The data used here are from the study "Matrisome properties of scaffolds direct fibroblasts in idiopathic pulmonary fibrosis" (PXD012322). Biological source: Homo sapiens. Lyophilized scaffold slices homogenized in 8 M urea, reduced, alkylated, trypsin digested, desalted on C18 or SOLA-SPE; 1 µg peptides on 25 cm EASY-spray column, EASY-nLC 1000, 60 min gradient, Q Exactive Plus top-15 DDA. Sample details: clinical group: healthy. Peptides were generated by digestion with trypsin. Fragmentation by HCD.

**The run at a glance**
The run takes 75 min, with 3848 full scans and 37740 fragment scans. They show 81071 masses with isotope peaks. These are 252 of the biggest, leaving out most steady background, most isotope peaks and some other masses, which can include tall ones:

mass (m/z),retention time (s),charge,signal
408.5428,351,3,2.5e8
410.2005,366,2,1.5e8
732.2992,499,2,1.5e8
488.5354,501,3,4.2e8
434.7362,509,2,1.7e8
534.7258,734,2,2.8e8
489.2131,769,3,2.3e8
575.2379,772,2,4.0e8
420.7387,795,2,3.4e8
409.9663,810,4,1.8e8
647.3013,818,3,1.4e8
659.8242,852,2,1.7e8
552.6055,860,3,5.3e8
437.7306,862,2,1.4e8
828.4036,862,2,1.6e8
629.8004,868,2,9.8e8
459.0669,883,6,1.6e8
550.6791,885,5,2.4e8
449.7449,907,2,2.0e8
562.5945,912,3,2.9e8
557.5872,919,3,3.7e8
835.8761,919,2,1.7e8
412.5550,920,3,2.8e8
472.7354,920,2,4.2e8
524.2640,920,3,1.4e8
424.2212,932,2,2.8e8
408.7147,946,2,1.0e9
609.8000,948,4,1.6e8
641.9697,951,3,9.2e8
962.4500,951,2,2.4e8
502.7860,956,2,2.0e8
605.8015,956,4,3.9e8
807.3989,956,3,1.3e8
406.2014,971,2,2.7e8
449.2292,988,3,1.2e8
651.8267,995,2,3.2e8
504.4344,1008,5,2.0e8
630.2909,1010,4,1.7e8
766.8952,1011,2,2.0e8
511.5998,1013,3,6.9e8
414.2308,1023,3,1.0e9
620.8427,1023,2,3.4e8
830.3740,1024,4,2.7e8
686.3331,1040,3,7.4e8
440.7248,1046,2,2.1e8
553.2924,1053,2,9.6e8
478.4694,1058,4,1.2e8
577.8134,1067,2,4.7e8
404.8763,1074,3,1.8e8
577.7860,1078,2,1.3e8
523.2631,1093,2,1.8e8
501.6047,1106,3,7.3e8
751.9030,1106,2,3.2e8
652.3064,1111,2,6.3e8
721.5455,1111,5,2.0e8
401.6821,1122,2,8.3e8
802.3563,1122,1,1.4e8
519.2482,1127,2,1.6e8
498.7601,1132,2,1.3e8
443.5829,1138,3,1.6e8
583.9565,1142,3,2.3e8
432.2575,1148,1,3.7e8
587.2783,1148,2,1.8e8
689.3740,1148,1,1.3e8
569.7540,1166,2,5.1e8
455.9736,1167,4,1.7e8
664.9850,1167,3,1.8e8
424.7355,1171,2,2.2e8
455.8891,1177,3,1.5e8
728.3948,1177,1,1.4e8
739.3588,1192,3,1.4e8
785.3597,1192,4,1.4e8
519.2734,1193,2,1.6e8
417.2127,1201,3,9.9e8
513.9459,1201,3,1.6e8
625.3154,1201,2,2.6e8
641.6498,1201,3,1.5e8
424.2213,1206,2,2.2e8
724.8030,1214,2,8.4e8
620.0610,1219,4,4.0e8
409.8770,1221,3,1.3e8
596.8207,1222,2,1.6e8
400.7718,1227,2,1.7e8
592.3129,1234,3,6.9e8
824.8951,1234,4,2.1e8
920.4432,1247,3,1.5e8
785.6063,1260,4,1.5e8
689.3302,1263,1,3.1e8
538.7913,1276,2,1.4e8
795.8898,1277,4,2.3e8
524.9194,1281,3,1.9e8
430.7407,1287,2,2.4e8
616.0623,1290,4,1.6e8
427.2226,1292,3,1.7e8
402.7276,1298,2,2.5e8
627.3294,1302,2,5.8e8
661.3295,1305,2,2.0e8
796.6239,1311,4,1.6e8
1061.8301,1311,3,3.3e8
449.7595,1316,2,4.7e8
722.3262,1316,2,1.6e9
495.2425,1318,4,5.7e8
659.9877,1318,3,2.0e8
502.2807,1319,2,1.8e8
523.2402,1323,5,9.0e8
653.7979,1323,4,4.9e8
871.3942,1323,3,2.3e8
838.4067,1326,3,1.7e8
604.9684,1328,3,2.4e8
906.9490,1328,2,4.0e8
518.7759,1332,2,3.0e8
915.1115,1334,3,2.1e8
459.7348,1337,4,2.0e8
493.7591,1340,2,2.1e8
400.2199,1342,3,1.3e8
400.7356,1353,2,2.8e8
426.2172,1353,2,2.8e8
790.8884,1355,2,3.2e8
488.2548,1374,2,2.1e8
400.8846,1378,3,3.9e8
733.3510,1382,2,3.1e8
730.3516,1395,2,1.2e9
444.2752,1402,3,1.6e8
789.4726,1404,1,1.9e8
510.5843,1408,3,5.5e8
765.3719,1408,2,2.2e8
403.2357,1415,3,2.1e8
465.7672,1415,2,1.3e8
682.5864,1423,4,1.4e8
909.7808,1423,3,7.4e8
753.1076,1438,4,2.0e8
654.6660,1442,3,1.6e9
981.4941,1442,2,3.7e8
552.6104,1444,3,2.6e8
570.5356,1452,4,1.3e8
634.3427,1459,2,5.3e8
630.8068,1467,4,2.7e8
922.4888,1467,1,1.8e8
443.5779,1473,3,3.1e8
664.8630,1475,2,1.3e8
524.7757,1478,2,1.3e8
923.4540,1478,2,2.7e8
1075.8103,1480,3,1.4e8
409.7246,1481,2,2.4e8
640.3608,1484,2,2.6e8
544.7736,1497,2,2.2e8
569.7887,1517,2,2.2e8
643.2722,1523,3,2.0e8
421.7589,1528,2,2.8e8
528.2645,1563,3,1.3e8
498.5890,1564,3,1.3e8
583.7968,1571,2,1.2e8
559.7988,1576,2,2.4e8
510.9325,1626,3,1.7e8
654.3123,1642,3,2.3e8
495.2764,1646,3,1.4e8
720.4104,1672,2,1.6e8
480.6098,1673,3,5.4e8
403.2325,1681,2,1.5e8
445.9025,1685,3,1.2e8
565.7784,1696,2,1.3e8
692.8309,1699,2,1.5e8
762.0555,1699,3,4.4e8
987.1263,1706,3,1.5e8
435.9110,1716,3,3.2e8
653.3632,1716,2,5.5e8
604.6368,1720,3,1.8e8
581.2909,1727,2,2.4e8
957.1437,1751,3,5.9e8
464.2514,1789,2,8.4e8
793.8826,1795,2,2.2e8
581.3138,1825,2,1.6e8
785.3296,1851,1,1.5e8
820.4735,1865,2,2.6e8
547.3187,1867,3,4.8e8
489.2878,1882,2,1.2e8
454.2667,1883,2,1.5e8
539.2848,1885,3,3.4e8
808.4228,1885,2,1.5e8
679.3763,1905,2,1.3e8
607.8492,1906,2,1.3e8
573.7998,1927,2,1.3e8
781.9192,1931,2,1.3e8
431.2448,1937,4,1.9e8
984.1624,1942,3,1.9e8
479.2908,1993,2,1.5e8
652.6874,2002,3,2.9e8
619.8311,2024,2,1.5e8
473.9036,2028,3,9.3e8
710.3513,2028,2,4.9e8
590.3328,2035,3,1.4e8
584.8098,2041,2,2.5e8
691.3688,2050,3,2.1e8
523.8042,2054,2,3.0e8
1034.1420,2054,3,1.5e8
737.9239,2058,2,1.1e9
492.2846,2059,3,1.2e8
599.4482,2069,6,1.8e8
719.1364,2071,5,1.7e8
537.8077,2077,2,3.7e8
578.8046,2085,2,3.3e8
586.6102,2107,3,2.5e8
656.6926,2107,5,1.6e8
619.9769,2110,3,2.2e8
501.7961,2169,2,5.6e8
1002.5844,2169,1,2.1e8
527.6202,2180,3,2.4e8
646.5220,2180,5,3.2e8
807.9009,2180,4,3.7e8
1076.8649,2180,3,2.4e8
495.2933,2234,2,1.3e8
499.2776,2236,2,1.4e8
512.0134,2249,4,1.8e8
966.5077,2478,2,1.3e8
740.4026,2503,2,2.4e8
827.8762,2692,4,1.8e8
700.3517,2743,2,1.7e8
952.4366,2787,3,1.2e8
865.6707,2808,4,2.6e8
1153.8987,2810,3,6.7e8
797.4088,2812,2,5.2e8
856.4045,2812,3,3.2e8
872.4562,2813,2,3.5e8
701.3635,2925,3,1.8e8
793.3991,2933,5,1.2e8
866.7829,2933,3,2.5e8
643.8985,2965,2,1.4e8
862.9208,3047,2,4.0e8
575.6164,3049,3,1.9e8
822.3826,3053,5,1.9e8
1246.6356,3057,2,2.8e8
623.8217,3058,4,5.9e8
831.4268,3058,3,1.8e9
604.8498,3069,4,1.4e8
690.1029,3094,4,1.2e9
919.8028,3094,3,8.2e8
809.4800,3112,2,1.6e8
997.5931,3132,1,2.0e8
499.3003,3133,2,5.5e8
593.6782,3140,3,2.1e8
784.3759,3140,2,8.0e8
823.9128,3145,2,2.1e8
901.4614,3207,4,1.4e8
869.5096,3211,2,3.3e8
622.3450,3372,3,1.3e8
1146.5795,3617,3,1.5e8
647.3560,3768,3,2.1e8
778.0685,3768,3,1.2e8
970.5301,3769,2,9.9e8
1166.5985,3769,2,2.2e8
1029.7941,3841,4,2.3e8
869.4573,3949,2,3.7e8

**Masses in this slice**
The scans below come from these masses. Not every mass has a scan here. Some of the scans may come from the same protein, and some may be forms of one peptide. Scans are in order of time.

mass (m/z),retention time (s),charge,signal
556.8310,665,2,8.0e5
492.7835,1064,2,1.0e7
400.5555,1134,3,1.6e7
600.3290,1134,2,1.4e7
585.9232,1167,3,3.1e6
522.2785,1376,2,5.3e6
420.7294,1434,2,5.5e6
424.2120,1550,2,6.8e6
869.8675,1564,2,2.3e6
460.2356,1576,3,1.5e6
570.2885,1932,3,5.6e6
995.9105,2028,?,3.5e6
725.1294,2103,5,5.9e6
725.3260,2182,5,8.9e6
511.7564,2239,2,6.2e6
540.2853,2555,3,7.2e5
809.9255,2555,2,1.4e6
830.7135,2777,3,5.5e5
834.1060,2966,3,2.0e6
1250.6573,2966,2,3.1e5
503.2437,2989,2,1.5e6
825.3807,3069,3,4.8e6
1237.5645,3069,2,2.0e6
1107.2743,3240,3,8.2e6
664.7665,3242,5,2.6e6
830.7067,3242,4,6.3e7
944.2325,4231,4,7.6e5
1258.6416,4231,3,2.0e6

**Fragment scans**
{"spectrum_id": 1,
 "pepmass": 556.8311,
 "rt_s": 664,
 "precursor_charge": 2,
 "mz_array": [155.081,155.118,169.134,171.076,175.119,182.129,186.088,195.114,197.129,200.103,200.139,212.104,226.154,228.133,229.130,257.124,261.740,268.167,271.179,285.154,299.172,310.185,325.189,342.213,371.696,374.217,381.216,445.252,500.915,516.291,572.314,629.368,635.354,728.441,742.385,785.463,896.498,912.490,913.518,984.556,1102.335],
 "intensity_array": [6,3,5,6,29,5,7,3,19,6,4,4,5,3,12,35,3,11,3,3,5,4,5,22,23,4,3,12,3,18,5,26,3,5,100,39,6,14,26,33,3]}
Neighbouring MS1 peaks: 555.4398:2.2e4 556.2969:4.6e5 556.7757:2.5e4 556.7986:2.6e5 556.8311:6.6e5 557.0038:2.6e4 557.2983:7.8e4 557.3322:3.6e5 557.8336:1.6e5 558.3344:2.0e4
Best candidate: KAQGVLAAQAR (secure, 99%)
From: Laminin subunit beta-2 (LAMB2, P55268)
Identified fragments:
175.119,y1
374.217,y3
445.252,y4
516.291,y5
629.368,y6
728.441,y7
785.463,y8
913.518,y9
984.556,y10
200.139,b2
229.130,y2-17
896.498,y9-17
182.129,b2-18
310.185,b3-18
186.088,QG internal
200.103,AQ internal
257.124,AQG internal
285.154,QGV internal

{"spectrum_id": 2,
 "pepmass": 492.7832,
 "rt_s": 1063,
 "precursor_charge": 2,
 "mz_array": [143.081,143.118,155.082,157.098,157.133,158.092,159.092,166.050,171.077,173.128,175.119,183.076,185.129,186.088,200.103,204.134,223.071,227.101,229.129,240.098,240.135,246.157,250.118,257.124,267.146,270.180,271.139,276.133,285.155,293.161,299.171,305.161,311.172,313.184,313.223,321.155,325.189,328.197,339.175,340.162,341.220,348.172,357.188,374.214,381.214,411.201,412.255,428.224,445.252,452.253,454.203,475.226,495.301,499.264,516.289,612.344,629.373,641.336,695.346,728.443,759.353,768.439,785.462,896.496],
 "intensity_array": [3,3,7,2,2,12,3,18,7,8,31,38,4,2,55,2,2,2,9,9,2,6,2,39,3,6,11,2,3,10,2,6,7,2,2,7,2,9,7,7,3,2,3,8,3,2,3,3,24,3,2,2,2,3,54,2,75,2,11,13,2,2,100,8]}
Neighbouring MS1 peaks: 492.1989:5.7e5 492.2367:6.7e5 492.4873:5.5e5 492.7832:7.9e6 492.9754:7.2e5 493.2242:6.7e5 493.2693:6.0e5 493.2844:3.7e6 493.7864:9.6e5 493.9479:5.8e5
Against scan 1, this peptide measures about 128.10 Da lighter. The peaks in common include scan 1's y1, y3, y4, y5, y6, y7 and y8.
Best candidate: AQGVLAAQAR (secure, 99%)
From: Laminin subunit beta-2 (LAMB2, P55268)
Identified fragments:
175.119,y1
246.157,y2
374.214,y3
445.252,y4
516.289,y5
629.373,y6
728.443,y7
785.462,y8
200.103,b2
257.124,b3
158.092,y1-17
357.188,y3-17
428.224,y4-17
499.264,y5-17
612.344,y6-17
768.439,y8-17
896.496,y9-17
183.076,b2-17
240.098,b3-17
452.253,b5-17
229.129,a3
143.081,AA internal
157.098,GV internal
157.133,LA-28 internal
185.129,LA internal
186.088,QG internal
270.180,GVL internal
271.139,AAQ internal
285.155,QGV internal
341.220,GVLA internal

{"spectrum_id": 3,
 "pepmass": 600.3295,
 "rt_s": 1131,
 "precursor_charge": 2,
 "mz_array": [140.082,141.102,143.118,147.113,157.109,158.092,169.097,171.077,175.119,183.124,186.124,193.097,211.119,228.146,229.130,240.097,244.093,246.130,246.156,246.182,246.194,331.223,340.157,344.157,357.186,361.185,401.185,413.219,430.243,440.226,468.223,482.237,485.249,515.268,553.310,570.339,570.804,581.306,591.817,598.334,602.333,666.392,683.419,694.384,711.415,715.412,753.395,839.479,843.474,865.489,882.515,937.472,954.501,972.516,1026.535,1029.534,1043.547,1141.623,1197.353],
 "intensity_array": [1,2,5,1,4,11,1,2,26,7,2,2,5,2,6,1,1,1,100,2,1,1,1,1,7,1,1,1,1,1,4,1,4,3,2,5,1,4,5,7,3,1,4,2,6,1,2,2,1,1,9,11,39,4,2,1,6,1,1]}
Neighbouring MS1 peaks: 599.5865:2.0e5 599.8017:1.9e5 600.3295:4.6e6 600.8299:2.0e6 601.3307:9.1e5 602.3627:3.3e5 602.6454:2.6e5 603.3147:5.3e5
Best candidate: RAEQLLQDAR (secure, 99%)
From: Laminin subunit beta-2 (LAMB2, P55268)
Identified fragments:
175.119,y1
246.156,y2
361.185,y3
602.333,y5
715.412,y6
843.474,y7
972.516,y8
1043.547,y9
228.146,b2
357.186,b3
485.249,b4
598.334,b5
711.415,b6
839.479,b7
954.501,b8
157.109,y1-18
158.092,y1-17
229.130,y2-17
344.157,y3-17
1026.535,y9-17
211.119,b2-17
340.157,b3-17
468.223,b4-17
581.306,b5-17
694.384,b6-17
937.472,b8-17
570.339,a5
683.419,a6
591.817,parent-17(2+)
244.093,QD internal

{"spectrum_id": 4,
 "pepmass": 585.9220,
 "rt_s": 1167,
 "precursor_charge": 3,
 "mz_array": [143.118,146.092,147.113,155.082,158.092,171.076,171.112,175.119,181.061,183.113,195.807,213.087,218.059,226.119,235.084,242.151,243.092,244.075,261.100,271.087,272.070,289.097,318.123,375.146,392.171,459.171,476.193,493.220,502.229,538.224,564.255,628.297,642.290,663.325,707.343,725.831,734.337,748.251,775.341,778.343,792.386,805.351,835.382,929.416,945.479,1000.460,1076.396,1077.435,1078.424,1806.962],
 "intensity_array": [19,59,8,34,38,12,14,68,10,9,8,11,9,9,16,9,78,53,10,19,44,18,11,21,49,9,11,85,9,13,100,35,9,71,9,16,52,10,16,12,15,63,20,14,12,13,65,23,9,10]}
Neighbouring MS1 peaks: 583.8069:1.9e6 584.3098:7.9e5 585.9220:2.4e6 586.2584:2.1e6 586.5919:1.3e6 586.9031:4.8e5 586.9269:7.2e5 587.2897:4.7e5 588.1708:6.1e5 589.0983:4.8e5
Best candidate: QC(cam)PDRTYGDVATGC(cam)R (secure, 99%)
From: Laminin subunit beta-3 (LAMB3, Q13751)
Identified fragments:
175.119,y1
392.171,y3
493.220,y4
564.255,y5
663.325,y6
835.382,y8
628.297,y11(2+)
734.337,y13(2+)
289.097,b2
158.092,y1-17
318.123,y2-17
375.146,y3-17
476.193,y4-17
725.831,y13-17(2+)
805.351,y14-18(2+)
271.087,b2-18
272.070,b2-17
261.100,a2
143.118,VA-28 internal
171.112,VA internal
213.087,PD internal
218.059,GC(cam) internal

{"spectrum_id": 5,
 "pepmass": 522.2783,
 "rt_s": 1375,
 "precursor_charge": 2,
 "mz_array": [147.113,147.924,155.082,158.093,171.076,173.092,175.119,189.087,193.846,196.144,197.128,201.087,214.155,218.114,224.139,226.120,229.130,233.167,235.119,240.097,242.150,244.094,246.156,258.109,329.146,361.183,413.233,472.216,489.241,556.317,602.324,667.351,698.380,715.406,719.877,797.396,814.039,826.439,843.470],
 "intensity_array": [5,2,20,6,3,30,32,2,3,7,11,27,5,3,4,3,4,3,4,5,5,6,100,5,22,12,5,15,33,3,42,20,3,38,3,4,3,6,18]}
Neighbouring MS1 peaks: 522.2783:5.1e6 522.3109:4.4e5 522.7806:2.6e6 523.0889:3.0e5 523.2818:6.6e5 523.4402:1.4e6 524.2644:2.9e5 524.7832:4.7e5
Relative to scan 3, this peptide measures about 156.10 Da lighter. The peaks in common include scan 3's y1, y2, y3, y5, y6 and y7. Moved by the same mass: that scan's b3 to 201.087 (b2 here), b4 to 329.146 (b3 here).
Best candidate: AEQLLQDAR (secure, 99%)
From: Laminin subunit beta-2 (LAMB2, P55268)
Identified fragments:
175.119,y1
246.156,y2
361.183,y3
489.241,y4
602.324,y5
715.406,y6
843.470,y7
201.087,b2
329.146,b3
158.093,y1-17
229.130,y2-17
472.216,y4-17
698.380,y6-17
826.439,y7-17
413.233,y7-18(2+)
173.092,a2
214.155,QL-28 internal
240.097,EQ-18 internal
242.150,QL internal
244.094,QD internal
258.109,EQ internal

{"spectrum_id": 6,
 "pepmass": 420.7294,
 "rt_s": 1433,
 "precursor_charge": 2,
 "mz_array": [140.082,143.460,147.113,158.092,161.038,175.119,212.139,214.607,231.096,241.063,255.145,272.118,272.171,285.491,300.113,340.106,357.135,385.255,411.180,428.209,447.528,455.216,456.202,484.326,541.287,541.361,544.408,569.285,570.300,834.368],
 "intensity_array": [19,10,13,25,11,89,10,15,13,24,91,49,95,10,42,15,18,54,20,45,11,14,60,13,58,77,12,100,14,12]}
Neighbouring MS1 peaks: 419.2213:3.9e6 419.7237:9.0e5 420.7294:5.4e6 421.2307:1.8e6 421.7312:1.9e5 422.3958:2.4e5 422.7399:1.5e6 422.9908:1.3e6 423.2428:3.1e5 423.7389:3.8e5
Best candidate: C(pyrocam)RGVLPR (favoured, 75%)
From: Laminin subunit beta-3 (LAMB3, Q13751), if the peptide is right
Identified fragments:
175.119,y1
272.171,y2
385.255,y3
484.326,y4
300.113,b2
357.135,b3
456.202,b4
569.285,b5
158.092,y1-17
255.145,y2-17
340.106,b3-17
272.118,a2
428.209,a4

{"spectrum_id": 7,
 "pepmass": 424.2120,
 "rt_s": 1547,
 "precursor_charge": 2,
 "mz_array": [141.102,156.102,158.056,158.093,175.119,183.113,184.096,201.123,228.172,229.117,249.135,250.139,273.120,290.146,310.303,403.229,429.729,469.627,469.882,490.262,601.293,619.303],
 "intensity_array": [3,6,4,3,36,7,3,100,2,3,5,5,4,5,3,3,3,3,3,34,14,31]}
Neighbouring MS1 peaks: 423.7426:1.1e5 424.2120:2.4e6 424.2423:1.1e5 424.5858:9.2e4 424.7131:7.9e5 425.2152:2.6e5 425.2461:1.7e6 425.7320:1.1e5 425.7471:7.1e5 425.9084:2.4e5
Best candidate: DLESLDR (secure, 98%)
From: Laminin subunit beta-3 (LAMB3, Q13751)
Identified fragments:
175.119,y1
290.146,y2
403.229,y3
490.262,y4
619.303,y5
229.117,b2
158.093,y1-17
273.120,y2-17
601.293,y5-18
201.123,a2

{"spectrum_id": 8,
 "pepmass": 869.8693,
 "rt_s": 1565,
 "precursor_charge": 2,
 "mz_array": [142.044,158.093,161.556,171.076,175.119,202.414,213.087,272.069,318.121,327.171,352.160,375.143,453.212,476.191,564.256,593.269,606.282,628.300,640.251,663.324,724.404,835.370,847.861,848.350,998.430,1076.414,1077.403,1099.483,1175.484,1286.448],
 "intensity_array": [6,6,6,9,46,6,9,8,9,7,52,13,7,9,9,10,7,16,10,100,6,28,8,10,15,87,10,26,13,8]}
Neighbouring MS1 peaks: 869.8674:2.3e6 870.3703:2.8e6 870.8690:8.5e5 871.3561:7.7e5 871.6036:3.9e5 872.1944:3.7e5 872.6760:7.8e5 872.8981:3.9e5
Against scan 4, this peptide measures about 17.02 Da lighter. Shared peaks include that scan's y1, y5, y6, y8 and y11(2+). Shifted by that mass: that scan's b2 to 272.069.
Best candidate: (pyro)-QC(cam)PDRTYGDVATGC(cam)R (secure, 99%)
From: Laminin subunit beta-3 (LAMB3, Q13751)
Identified fragments:
175.119,y1
564.256,y5
663.324,y6
835.370,y8
998.430,y9
1099.483,y10
628.300,y11(2+)
272.069,b2
640.251,b5
1076.414,b9
1175.484,b10
158.093,y1-17
318.121,y2-17
375.143,y3-17
476.191,y4-17
213.087,PD internal

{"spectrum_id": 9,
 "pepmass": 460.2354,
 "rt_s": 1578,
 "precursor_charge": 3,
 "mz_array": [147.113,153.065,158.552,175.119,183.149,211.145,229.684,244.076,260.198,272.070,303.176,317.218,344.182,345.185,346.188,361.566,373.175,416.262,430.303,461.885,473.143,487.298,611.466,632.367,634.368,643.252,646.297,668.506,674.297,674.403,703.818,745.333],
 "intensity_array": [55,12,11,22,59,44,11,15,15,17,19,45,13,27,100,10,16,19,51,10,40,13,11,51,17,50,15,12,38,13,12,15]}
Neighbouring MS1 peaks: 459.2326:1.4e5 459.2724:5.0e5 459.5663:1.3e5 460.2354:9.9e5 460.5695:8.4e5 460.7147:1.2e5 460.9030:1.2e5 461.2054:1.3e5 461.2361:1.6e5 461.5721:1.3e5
Best candidate: MRGEAEAFAIGAR (secure, 99%)
From: Flotillin-1 (FLOT1, O75955)
Identified fragments:
175.119,y1
303.176,y3
416.262,y4
487.298,y5
634.368,y6
674.297,b6
745.333,b7
373.175,b7(2+)
646.297,a6

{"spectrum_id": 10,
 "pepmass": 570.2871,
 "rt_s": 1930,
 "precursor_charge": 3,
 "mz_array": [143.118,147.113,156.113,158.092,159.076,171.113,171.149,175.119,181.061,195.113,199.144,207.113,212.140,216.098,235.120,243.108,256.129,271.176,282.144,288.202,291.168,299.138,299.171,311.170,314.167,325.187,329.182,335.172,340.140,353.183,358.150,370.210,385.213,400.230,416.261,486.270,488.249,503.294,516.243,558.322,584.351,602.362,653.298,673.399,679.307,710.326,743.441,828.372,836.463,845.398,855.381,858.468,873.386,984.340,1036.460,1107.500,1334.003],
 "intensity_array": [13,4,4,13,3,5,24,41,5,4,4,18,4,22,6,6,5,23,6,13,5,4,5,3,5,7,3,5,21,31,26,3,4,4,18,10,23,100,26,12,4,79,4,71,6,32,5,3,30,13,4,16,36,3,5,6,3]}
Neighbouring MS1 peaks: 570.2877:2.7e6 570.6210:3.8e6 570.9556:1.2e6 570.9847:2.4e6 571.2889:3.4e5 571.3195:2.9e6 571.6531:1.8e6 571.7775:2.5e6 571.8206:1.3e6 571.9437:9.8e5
Best candidate: GYHPPSAYYAVSQLR (secure, 99%)
From: Laminin subunit beta-3 (LAMB3, Q13751)
Identified fragments:
175.119,y1
288.202,y2
416.261,y3
503.294,y4
602.362,y5
673.399,y6
836.463,y7
358.150,b3
710.326,b7
873.386,b8
1036.460,b9
158.092,y1-17
271.176,y2-17
486.270,y4-17
584.351,y5-18
340.140,b3-18
855.381,b8-18
845.398,a8
143.118,AV-28 internal
159.076,SA internal
171.113,AV internal
195.113,PP internal
216.098,SQ internal
235.120,HP internal
256.129,PSA internal
282.144,PPS internal
311.170,SQL-18 internal
329.182,SQL internal
353.183,PPSA internal
516.243,PPSAY internal
679.307,PPSAYY internal

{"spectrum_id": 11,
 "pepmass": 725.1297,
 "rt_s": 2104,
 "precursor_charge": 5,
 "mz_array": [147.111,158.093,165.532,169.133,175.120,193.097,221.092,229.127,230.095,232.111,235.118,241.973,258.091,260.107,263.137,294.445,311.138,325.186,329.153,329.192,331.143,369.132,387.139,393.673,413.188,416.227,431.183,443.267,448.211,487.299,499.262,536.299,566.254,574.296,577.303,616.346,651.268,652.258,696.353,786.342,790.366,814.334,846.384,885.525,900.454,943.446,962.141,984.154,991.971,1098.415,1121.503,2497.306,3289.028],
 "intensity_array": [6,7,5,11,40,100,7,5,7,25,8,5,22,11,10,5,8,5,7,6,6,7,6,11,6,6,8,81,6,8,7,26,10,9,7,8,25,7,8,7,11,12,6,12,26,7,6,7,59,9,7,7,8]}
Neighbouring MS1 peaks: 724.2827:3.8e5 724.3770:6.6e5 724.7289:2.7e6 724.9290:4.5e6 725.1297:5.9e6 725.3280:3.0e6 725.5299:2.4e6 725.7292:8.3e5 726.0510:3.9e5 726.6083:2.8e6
Best candidate: GYC(cam)NRYPVC(cam)VAC(cam)HPC(cam)FQTYDADLREQALR picked at isotope +2 (probable, 90%)
From: Laminin subunit beta-3 (LAMB3, Q13751)
Identified fragments:
175.120,y1
487.299,y4
616.346,y5
885.525,y7
443.267,y7(2+)
536.299,y9(2+)
943.446,y15(2+)
991.971,y16(2+)
221.092,b2
651.268,b5
814.334,b6
158.093,y1-17
193.097,a2
230.095,PC(cam)-28 internal
232.111,VC(cam)-28 internal
235.118,HP internal
258.091,PC(cam) internal
260.107,VC(cam) internal
331.143,C(cam)VA internal
369.132,AC(cam)H internal
431.183,C(cam)NR internal

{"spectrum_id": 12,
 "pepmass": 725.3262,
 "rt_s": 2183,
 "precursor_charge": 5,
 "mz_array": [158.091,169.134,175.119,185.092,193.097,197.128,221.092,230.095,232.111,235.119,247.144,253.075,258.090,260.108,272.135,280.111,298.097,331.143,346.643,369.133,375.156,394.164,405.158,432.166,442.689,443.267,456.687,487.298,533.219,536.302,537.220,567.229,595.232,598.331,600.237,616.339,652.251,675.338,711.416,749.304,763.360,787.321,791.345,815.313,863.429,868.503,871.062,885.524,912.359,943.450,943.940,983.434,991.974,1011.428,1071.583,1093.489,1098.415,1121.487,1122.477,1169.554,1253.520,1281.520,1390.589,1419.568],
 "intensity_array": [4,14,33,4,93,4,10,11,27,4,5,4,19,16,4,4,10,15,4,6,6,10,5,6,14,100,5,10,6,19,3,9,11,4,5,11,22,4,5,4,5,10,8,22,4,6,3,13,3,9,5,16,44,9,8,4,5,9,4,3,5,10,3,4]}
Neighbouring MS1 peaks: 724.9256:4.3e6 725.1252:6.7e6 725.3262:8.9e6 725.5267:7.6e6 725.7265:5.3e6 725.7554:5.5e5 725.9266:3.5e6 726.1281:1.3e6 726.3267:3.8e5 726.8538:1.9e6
Best candidate: GYC(cam)N(deam)RYPVC(cam)VAC(cam)HPC(cam)FQTYDADLREQALR picked at isotope +2 (probable, 90%)
From: Laminin subunit beta-3 (LAMB3, Q13751)
Identified fragments:
175.119,y1
487.298,y4
616.339,y5
885.524,y7
443.267,y7(2+)
1071.583,y9
536.302,y9(2+)
675.338,y11(2+)
863.429,y14(2+)
943.450,y15(2+)
991.974,y16(2+)
221.092,b2
652.251,b5
815.313,b6
912.359,b7
456.687,b7(2+)
1011.428,b8
158.091,y1-17
598.331,y5-18
868.503,y7-17
1253.520,b10-17
193.097,a2
787.321,a6
983.434,a8
169.134,PV-28 internal
197.128,PV internal
230.095,PC(cam)-28 internal
232.111,VC(cam)-28 internal
235.119,HP internal
258.090,PC(cam) internal
260.108,VC(cam) internal
272.135,N(deam)R internal
298.097,C(cam)H internal
331.143,C(cam)VA internal
369.133,AC(cam)H internal
405.158,PC(cam)F internal
432.166,C(cam)N(deam)R internal
533.219,PC(cam)FQ internal
595.232,YC(cam)N(deam)R internal

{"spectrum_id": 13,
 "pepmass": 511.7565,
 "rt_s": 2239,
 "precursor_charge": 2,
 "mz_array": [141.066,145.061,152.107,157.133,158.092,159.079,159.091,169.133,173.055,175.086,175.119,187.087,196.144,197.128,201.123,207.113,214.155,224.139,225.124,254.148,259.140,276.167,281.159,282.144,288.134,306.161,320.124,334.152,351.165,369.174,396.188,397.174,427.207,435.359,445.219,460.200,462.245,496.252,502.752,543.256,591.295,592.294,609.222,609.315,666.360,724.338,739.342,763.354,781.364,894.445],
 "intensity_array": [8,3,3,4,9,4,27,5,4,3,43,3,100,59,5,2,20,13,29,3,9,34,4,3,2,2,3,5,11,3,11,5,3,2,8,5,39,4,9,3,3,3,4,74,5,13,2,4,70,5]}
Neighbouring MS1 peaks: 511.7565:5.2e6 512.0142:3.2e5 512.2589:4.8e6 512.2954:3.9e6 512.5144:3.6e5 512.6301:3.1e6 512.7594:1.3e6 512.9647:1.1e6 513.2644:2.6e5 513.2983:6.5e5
Best candidate: QLGDFWTR (secure, 99%)
From: Laminin subunit beta-3 (LAMB3, Q13751)
Identified fragments:
175.119,y1
276.167,y2
462.245,y3
609.315,y4
724.338,y5
781.364,y6
894.445,y7
158.092,y1-17
259.140,y2-17
445.219,y3-17
763.354,y6-18
224.139,b2-18
225.124,b2-17
281.159,b3-18
282.144,b3-17
396.188,b4-18
397.174,b4-17
543.256,b5-18
214.155,a2
502.752,parent-18(2+)
145.061,GD-28 internal
173.055,GD internal
288.134,WT internal
306.161,FW-28 internal
320.124,GDF internal
334.152,FW internal
159.091,immonium W

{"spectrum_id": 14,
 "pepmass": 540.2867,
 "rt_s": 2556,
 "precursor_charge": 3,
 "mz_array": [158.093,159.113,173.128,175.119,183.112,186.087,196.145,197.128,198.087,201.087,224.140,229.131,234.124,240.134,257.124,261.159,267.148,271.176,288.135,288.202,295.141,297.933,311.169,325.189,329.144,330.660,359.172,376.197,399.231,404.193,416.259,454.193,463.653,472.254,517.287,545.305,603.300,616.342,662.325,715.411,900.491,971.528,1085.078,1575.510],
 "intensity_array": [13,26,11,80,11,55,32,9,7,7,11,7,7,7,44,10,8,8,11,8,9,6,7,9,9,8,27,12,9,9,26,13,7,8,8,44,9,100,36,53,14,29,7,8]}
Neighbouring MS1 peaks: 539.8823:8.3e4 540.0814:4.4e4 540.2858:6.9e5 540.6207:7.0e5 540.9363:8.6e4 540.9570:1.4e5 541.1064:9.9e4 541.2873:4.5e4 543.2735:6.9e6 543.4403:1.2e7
Best candidate: AGGAFLMAGQVAEQLR (secure, 99%)
From: Laminin subunit beta-3 (LAMB3, Q13751)
Identified fragments:
175.119,y1
288.202,y2
416.259,y3
545.305,y4
616.342,y5
715.411,y6
900.491,y8
971.528,y9
186.087,b3
257.124,b4
404.193,b5
271.176,y2-17
399.231,y3-17
158.093,a3
229.131,a4
376.197,a5
201.087,AE internal
261.159,FL internal
329.144,AEQ internal

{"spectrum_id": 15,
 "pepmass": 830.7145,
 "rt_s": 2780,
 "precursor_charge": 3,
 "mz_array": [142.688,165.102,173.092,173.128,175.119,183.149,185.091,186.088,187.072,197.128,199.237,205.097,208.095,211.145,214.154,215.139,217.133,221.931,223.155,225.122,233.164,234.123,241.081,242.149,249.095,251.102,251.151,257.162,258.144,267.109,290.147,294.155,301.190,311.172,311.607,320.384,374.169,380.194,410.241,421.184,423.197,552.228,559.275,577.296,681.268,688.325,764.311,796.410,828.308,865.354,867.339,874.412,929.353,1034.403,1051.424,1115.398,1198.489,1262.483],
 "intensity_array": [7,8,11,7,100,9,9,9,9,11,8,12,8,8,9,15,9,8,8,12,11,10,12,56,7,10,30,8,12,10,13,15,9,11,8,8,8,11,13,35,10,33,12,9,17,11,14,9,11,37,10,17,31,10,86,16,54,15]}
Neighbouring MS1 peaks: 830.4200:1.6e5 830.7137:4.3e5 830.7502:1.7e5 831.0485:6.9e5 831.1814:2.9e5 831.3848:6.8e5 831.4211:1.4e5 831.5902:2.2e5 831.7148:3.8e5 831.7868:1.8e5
Best candidate: IQSVKTEAEELFGETM(ox)EMMDR (secure, 99%)
From: Laminin subunit beta-3 (LAMB3, Q13751)
Identified fragments:
175.119,y1
290.147,y2
421.184,y3
552.228,y4
681.268,y5
828.308,y6
929.353,y7
1115.398,y9
1262.483,y10
242.149,b2
865.354,y7-64
1198.489,y10-64
225.122,b2-17
311.172,b3-18
410.241,b4-18
214.154,a2
301.190,a3

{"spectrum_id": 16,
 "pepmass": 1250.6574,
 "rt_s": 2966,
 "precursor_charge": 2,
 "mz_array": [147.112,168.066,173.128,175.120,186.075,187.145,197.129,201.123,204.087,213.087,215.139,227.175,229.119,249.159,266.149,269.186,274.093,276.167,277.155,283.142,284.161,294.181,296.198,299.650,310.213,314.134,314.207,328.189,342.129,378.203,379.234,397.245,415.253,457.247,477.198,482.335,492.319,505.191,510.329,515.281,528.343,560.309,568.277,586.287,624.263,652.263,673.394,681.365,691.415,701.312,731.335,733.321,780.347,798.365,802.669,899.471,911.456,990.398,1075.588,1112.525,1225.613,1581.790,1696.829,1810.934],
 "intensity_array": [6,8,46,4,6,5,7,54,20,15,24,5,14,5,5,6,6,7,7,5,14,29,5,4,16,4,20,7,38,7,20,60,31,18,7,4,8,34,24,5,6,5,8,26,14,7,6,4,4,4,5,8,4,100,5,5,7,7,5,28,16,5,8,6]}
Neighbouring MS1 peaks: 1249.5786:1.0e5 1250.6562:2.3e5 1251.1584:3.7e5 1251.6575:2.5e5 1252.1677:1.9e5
Best candidate: SLLTLYLDNNKISNIPDEYFK (secure, 99%)
From: Lumican (LUM, P51884)
Identified fragments:
147.112,y1
294.181,y2
457.247,y3
586.287,y4
701.312,y5
798.365,y6
911.456,y7
1112.525,y9
1225.613,y10
1581.790,y13
1696.829,y14
201.123,b2
314.207,b3
415.253,b4
528.343,b5
277.155,y2-17
568.277,y4-18
780.347,y6-18
296.198,b3-18
397.245,b4-18
510.329,b5-18
673.394,b6-18
173.128,a2
187.145,LT-28 internal
197.129,LT-18 internal
213.087,PD internal
215.139,LT internal
227.175,LL internal
229.119,LD internal
342.129,PDE internal
378.203,TLY internal
505.191,PDEY internal
652.263,PDEYF internal

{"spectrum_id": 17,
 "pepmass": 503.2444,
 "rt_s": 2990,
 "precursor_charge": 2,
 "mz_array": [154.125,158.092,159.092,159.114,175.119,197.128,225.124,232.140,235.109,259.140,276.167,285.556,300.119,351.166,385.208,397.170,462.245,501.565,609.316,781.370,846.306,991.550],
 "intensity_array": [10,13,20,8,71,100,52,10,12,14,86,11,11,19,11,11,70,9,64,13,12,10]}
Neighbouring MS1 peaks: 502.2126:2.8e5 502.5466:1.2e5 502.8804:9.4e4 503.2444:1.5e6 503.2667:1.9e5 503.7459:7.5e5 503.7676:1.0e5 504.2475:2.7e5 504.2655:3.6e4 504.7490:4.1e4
Compared with scan 13, the neutral mass is about 17.02 Da lighter. Recurring here: that scan's y1, y2, y3, y4 and y6.
Best candidate: (pyro)-QLGDFWTR (secure, 99%)
From: Laminin subunit beta-3 (LAMB3, Q13751)
Identified fragments:
175.119,y1
276.167,y2
462.245,y3
609.316,y4
781.370,y6
225.124,b2
397.170,b4
158.092,y1-17
259.140,y2-17
197.128,a2
159.092,immonium W

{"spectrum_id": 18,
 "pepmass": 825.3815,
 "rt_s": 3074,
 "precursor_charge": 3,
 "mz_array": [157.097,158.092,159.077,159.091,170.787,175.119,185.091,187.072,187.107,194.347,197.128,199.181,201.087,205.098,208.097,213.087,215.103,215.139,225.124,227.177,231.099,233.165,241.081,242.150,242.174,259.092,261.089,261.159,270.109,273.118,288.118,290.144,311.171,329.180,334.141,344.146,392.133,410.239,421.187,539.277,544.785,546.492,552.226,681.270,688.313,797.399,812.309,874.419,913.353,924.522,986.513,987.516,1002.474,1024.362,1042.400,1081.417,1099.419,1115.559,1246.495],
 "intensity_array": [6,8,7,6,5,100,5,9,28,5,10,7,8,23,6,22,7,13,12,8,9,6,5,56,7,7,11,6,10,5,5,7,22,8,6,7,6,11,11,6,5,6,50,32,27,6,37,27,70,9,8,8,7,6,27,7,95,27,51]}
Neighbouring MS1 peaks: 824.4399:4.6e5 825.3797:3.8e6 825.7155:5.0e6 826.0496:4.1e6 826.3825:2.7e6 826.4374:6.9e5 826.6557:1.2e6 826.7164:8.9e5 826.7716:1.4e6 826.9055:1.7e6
Against scan 15, the neutral mass is about 16.00 Da lighter. Shared peaks include that scan's b2, y1, y2, y3, y4 and y5. Shifted by that mass: scan 15's y6 to 812.309, y7 to 913.353, y9 to 1099.419, y10 to 1246.495.
Best candidate: IQSVKTEAEELFGETMEMMDR (secure, 99%)
From: Laminin subunit beta-3 (LAMB3, Q13751)
Identified fragments:
175.119,y1
290.144,y2
421.187,y3
552.226,y4
681.270,y5
812.309,y6
913.353,y7
1042.400,y8
1099.419,y9
1246.495,y10
242.150,b2
329.180,b3
986.513,b9
1115.559,b10
158.092,y1-17
273.118,y2-17
1081.417,y9-18
225.124,b2-17
311.171,b3-18
410.239,b4-18
159.077,GE-28 internal
187.072,GE internal
187.107,SV internal
201.087,EA internal
205.098,FG internal
213.087,TE-18 internal
231.099,TE internal
233.165,LF-28 internal
241.081,EE-18 internal
259.092,EE internal
261.089,ME internal
261.159,LF internal
270.109,GET-18 internal
288.118,GET internal
334.141,FGE internal
392.133,MEM internal
987.516,b9 13C

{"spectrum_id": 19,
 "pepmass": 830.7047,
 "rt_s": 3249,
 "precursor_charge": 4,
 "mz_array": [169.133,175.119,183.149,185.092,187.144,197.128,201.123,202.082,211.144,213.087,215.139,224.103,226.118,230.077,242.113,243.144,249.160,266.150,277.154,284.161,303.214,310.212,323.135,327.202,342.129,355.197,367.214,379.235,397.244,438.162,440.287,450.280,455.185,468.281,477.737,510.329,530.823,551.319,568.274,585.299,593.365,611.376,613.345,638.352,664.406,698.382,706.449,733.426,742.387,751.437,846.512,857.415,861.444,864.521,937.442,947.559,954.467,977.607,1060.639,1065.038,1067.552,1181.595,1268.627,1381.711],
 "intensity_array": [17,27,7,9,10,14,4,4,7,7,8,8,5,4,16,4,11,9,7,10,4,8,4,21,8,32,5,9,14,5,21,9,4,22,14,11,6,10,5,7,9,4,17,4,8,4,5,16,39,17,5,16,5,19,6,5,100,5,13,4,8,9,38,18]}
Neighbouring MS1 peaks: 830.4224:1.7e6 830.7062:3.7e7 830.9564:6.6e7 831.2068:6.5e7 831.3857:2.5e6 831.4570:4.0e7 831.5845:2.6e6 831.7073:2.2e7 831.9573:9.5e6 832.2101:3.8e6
Best candidate: LPSGLPVSLLTLYLDNNKISNIPDEYFKR (secure, 98%)
From: Lumican (LUM, P51884)
Identified fragments:
175.119,y1
303.214,y2
450.280,y3
613.345,y4
742.387,y5
857.415,y6
954.467,y7
477.737,y7(2+)
1067.552,y8
1181.595,y9
1268.627,y10
1381.711,y11
1065.038,y17(2+)
211.144,b2
355.197,b4
468.281,b5
664.406,b7
751.437,b8
864.521,b9
977.607,b10
937.442,y7-17
733.426,b8-18
846.512,b9-18
1060.639,b11-18
183.149,a2
327.202,a4
440.287,a5
169.133,PV-28 internal
185.092,PS internal
187.144,LT-28 internal
197.128,PV internal
201.123,SL internal
202.082,SN internal
213.087,PD internal
215.139,LT internal
224.103,PSG-18 internal
230.077,DN internal
242.113,PSG internal
243.144,NK internal
249.160,LY-28 internal
266.150,PVS-18 internal
277.154,LY internal
284.161,PVS internal
310.212,LPV internal
342.129,PDE internal
397.244,LPVS internal
510.329,PVSLL internal
551.319,PSGLPV internal
568.274,EYFK internal
611.376,PVSLLT internal

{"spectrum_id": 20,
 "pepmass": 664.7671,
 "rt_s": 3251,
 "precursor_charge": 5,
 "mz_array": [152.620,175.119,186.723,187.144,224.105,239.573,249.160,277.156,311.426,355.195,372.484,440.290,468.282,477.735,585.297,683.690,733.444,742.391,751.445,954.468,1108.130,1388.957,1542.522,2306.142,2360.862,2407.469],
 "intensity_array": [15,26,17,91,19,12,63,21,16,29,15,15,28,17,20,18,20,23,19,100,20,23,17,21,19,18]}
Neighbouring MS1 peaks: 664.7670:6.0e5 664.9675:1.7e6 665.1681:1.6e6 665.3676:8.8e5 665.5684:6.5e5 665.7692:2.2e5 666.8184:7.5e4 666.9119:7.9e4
Same neutral mass as scan 19, at another charge and at about the same time. Recurring here: that scan's b4, b5, b8, y1, y5, y7 and y7(2+).
Best candidate: LPSGLPVSLLTLYLDNNKISNIPDEYFKR (uncertain, 60%)
From: Lumican (LUM, P51884), if the peptide is right
Identified fragments:
175.119,y1
742.391,y5
954.468,y7
477.735,y7(2+)
355.195,b4
468.282,b5
751.445,b8
440.290,a5

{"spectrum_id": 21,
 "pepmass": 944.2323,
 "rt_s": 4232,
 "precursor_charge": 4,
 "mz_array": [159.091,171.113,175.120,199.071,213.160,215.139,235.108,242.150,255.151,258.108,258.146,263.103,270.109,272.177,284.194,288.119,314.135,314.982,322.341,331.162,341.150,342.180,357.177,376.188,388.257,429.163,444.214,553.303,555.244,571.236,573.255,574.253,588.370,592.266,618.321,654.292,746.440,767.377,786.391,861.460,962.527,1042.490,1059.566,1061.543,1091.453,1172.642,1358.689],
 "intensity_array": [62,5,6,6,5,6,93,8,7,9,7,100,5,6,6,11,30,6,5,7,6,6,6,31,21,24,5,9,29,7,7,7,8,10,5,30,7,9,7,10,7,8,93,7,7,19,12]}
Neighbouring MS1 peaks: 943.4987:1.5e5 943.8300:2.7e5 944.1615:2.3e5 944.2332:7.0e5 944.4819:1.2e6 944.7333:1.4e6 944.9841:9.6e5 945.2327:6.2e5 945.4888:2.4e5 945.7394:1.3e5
Best candidate: DFLTDPDTDAATIQEVSEAVLALWLPTDSATVLQK (probable, 90%)
From: Laminin subunit beta-3 (LAMB3, Q13751)
Identified fragments:
388.257,y3
588.370,y5
746.440,y7
861.460,y8
962.527,y9
1059.566,y10
1172.642,y11
263.103,b2
376.188,b3
592.266,b5
1091.453,b10
258.146,y2-17
574.253,b5-18
235.108,a2
171.113,AV internal
213.160,VL internal
215.139,LT internal
242.150,IQ internal
258.108,QE internal
270.109,TDA-18 internal
284.194,AVL internal
288.119,TDA internal
314.135,TDP internal
357.177,QEV internal
429.163,TDPD internal
571.236,PDTDAA internal
573.255,PTDSAT internal
159.091,immonium W

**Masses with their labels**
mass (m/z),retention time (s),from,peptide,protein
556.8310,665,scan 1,KAQGVLAAQAR,LAMB2
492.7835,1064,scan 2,AQGVLAAQAR,LAMB2
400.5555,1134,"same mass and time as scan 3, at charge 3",RAEQLLQDAR,LAMB2
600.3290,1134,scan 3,RAEQLLQDAR,LAMB2
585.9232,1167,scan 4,QC(cam)PDRTYGDVATGC(cam)R,LAMB3
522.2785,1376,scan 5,AEQLLQDAR,LAMB2
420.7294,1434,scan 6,C(pyrocam)RGVLPR (uncertain),"LAMB3, if the peptide is right"
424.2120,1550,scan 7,DLESLDR,LAMB3
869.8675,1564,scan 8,(pyro)-QC(cam)PDRTYGDVATGC(cam)R,LAMB3
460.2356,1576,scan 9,MRGEAEAFAIGAR,FLOT1
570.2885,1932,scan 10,GYHPPSAYYAVSQLR,LAMB3
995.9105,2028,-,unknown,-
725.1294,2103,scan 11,GYC(cam)NRYPVC(cam)VAC(cam)HPC(cam)FQTYDADLREQALR picked at isotope +2,LAMB3
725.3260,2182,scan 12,GYC(cam)N(deam)RYPVC(cam)VAC(cam)HPC(cam)FQTYDADLREQALR picked at isotope +2,LAMB3
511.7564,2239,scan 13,QLGDFWTR,LAMB3
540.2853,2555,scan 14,AGGAFLMAGQVAEQLR,LAMB3
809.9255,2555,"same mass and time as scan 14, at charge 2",AGGAFLMAGQVAEQLR,LAMB3
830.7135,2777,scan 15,IQSVKTEAEELFGETM(ox)EMMDR,LAMB3
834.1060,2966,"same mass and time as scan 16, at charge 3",SLLTLYLDNNKISNIPDEYFK,LUM
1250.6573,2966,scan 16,SLLTLYLDNNKISNIPDEYFK,LUM
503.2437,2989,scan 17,(pyro)-QLGDFWTR,LAMB3
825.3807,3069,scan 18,IQSVKTEAEELFGETMEMMDR,LAMB3
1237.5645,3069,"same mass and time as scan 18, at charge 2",IQSVKTEAEELFGETMEMMDR,LAMB3
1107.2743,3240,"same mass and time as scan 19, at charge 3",LPSGLPVSLLTLYLDNNKISNIPDEYFKR,LUM
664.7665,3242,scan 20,LPSGLPVSLLTLYLDNNKISNIPDEYFKR (uncertain),"LUM, if the peptide is right"
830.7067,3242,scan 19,LPSGLPVSLLTLYLDNNKISNIPDEYFKR,LUM
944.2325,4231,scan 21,DFLTDPDTDAATIQEVSEAVLALWLPTDSATVLQK,LAMB3
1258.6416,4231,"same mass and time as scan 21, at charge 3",DFLTDPDTDAATIQEVSEAVLALWLPTDSATVLQK,LAMB3

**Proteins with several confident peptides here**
- Scans 1, 2, 3 and 5: 4 peptides of Laminin subunit beta-2 (LAMB2, P55268). These scans cover residues 1582-1591 and 1720-1730 of its 1798 residues.
- Scans 4, 7, 8, 10, 11, 12, 13, 14, 15, 17, 18 and 21: 8 peptides of Laminin subunit beta-3 (LAMB3, Q13751). These scans cover residues 231-245, 518-532, 570-598, 681-687, 825-840, 897-931, 1035-1042 and 1105-1125 of its 1172 residues. Scan 6 may belong here too.
- Scans 16 and 19: 2 peptides of Lumican (LUM, P51884). These scans cover residues 199-227 of its 338 residues. Scan 20 may belong here too.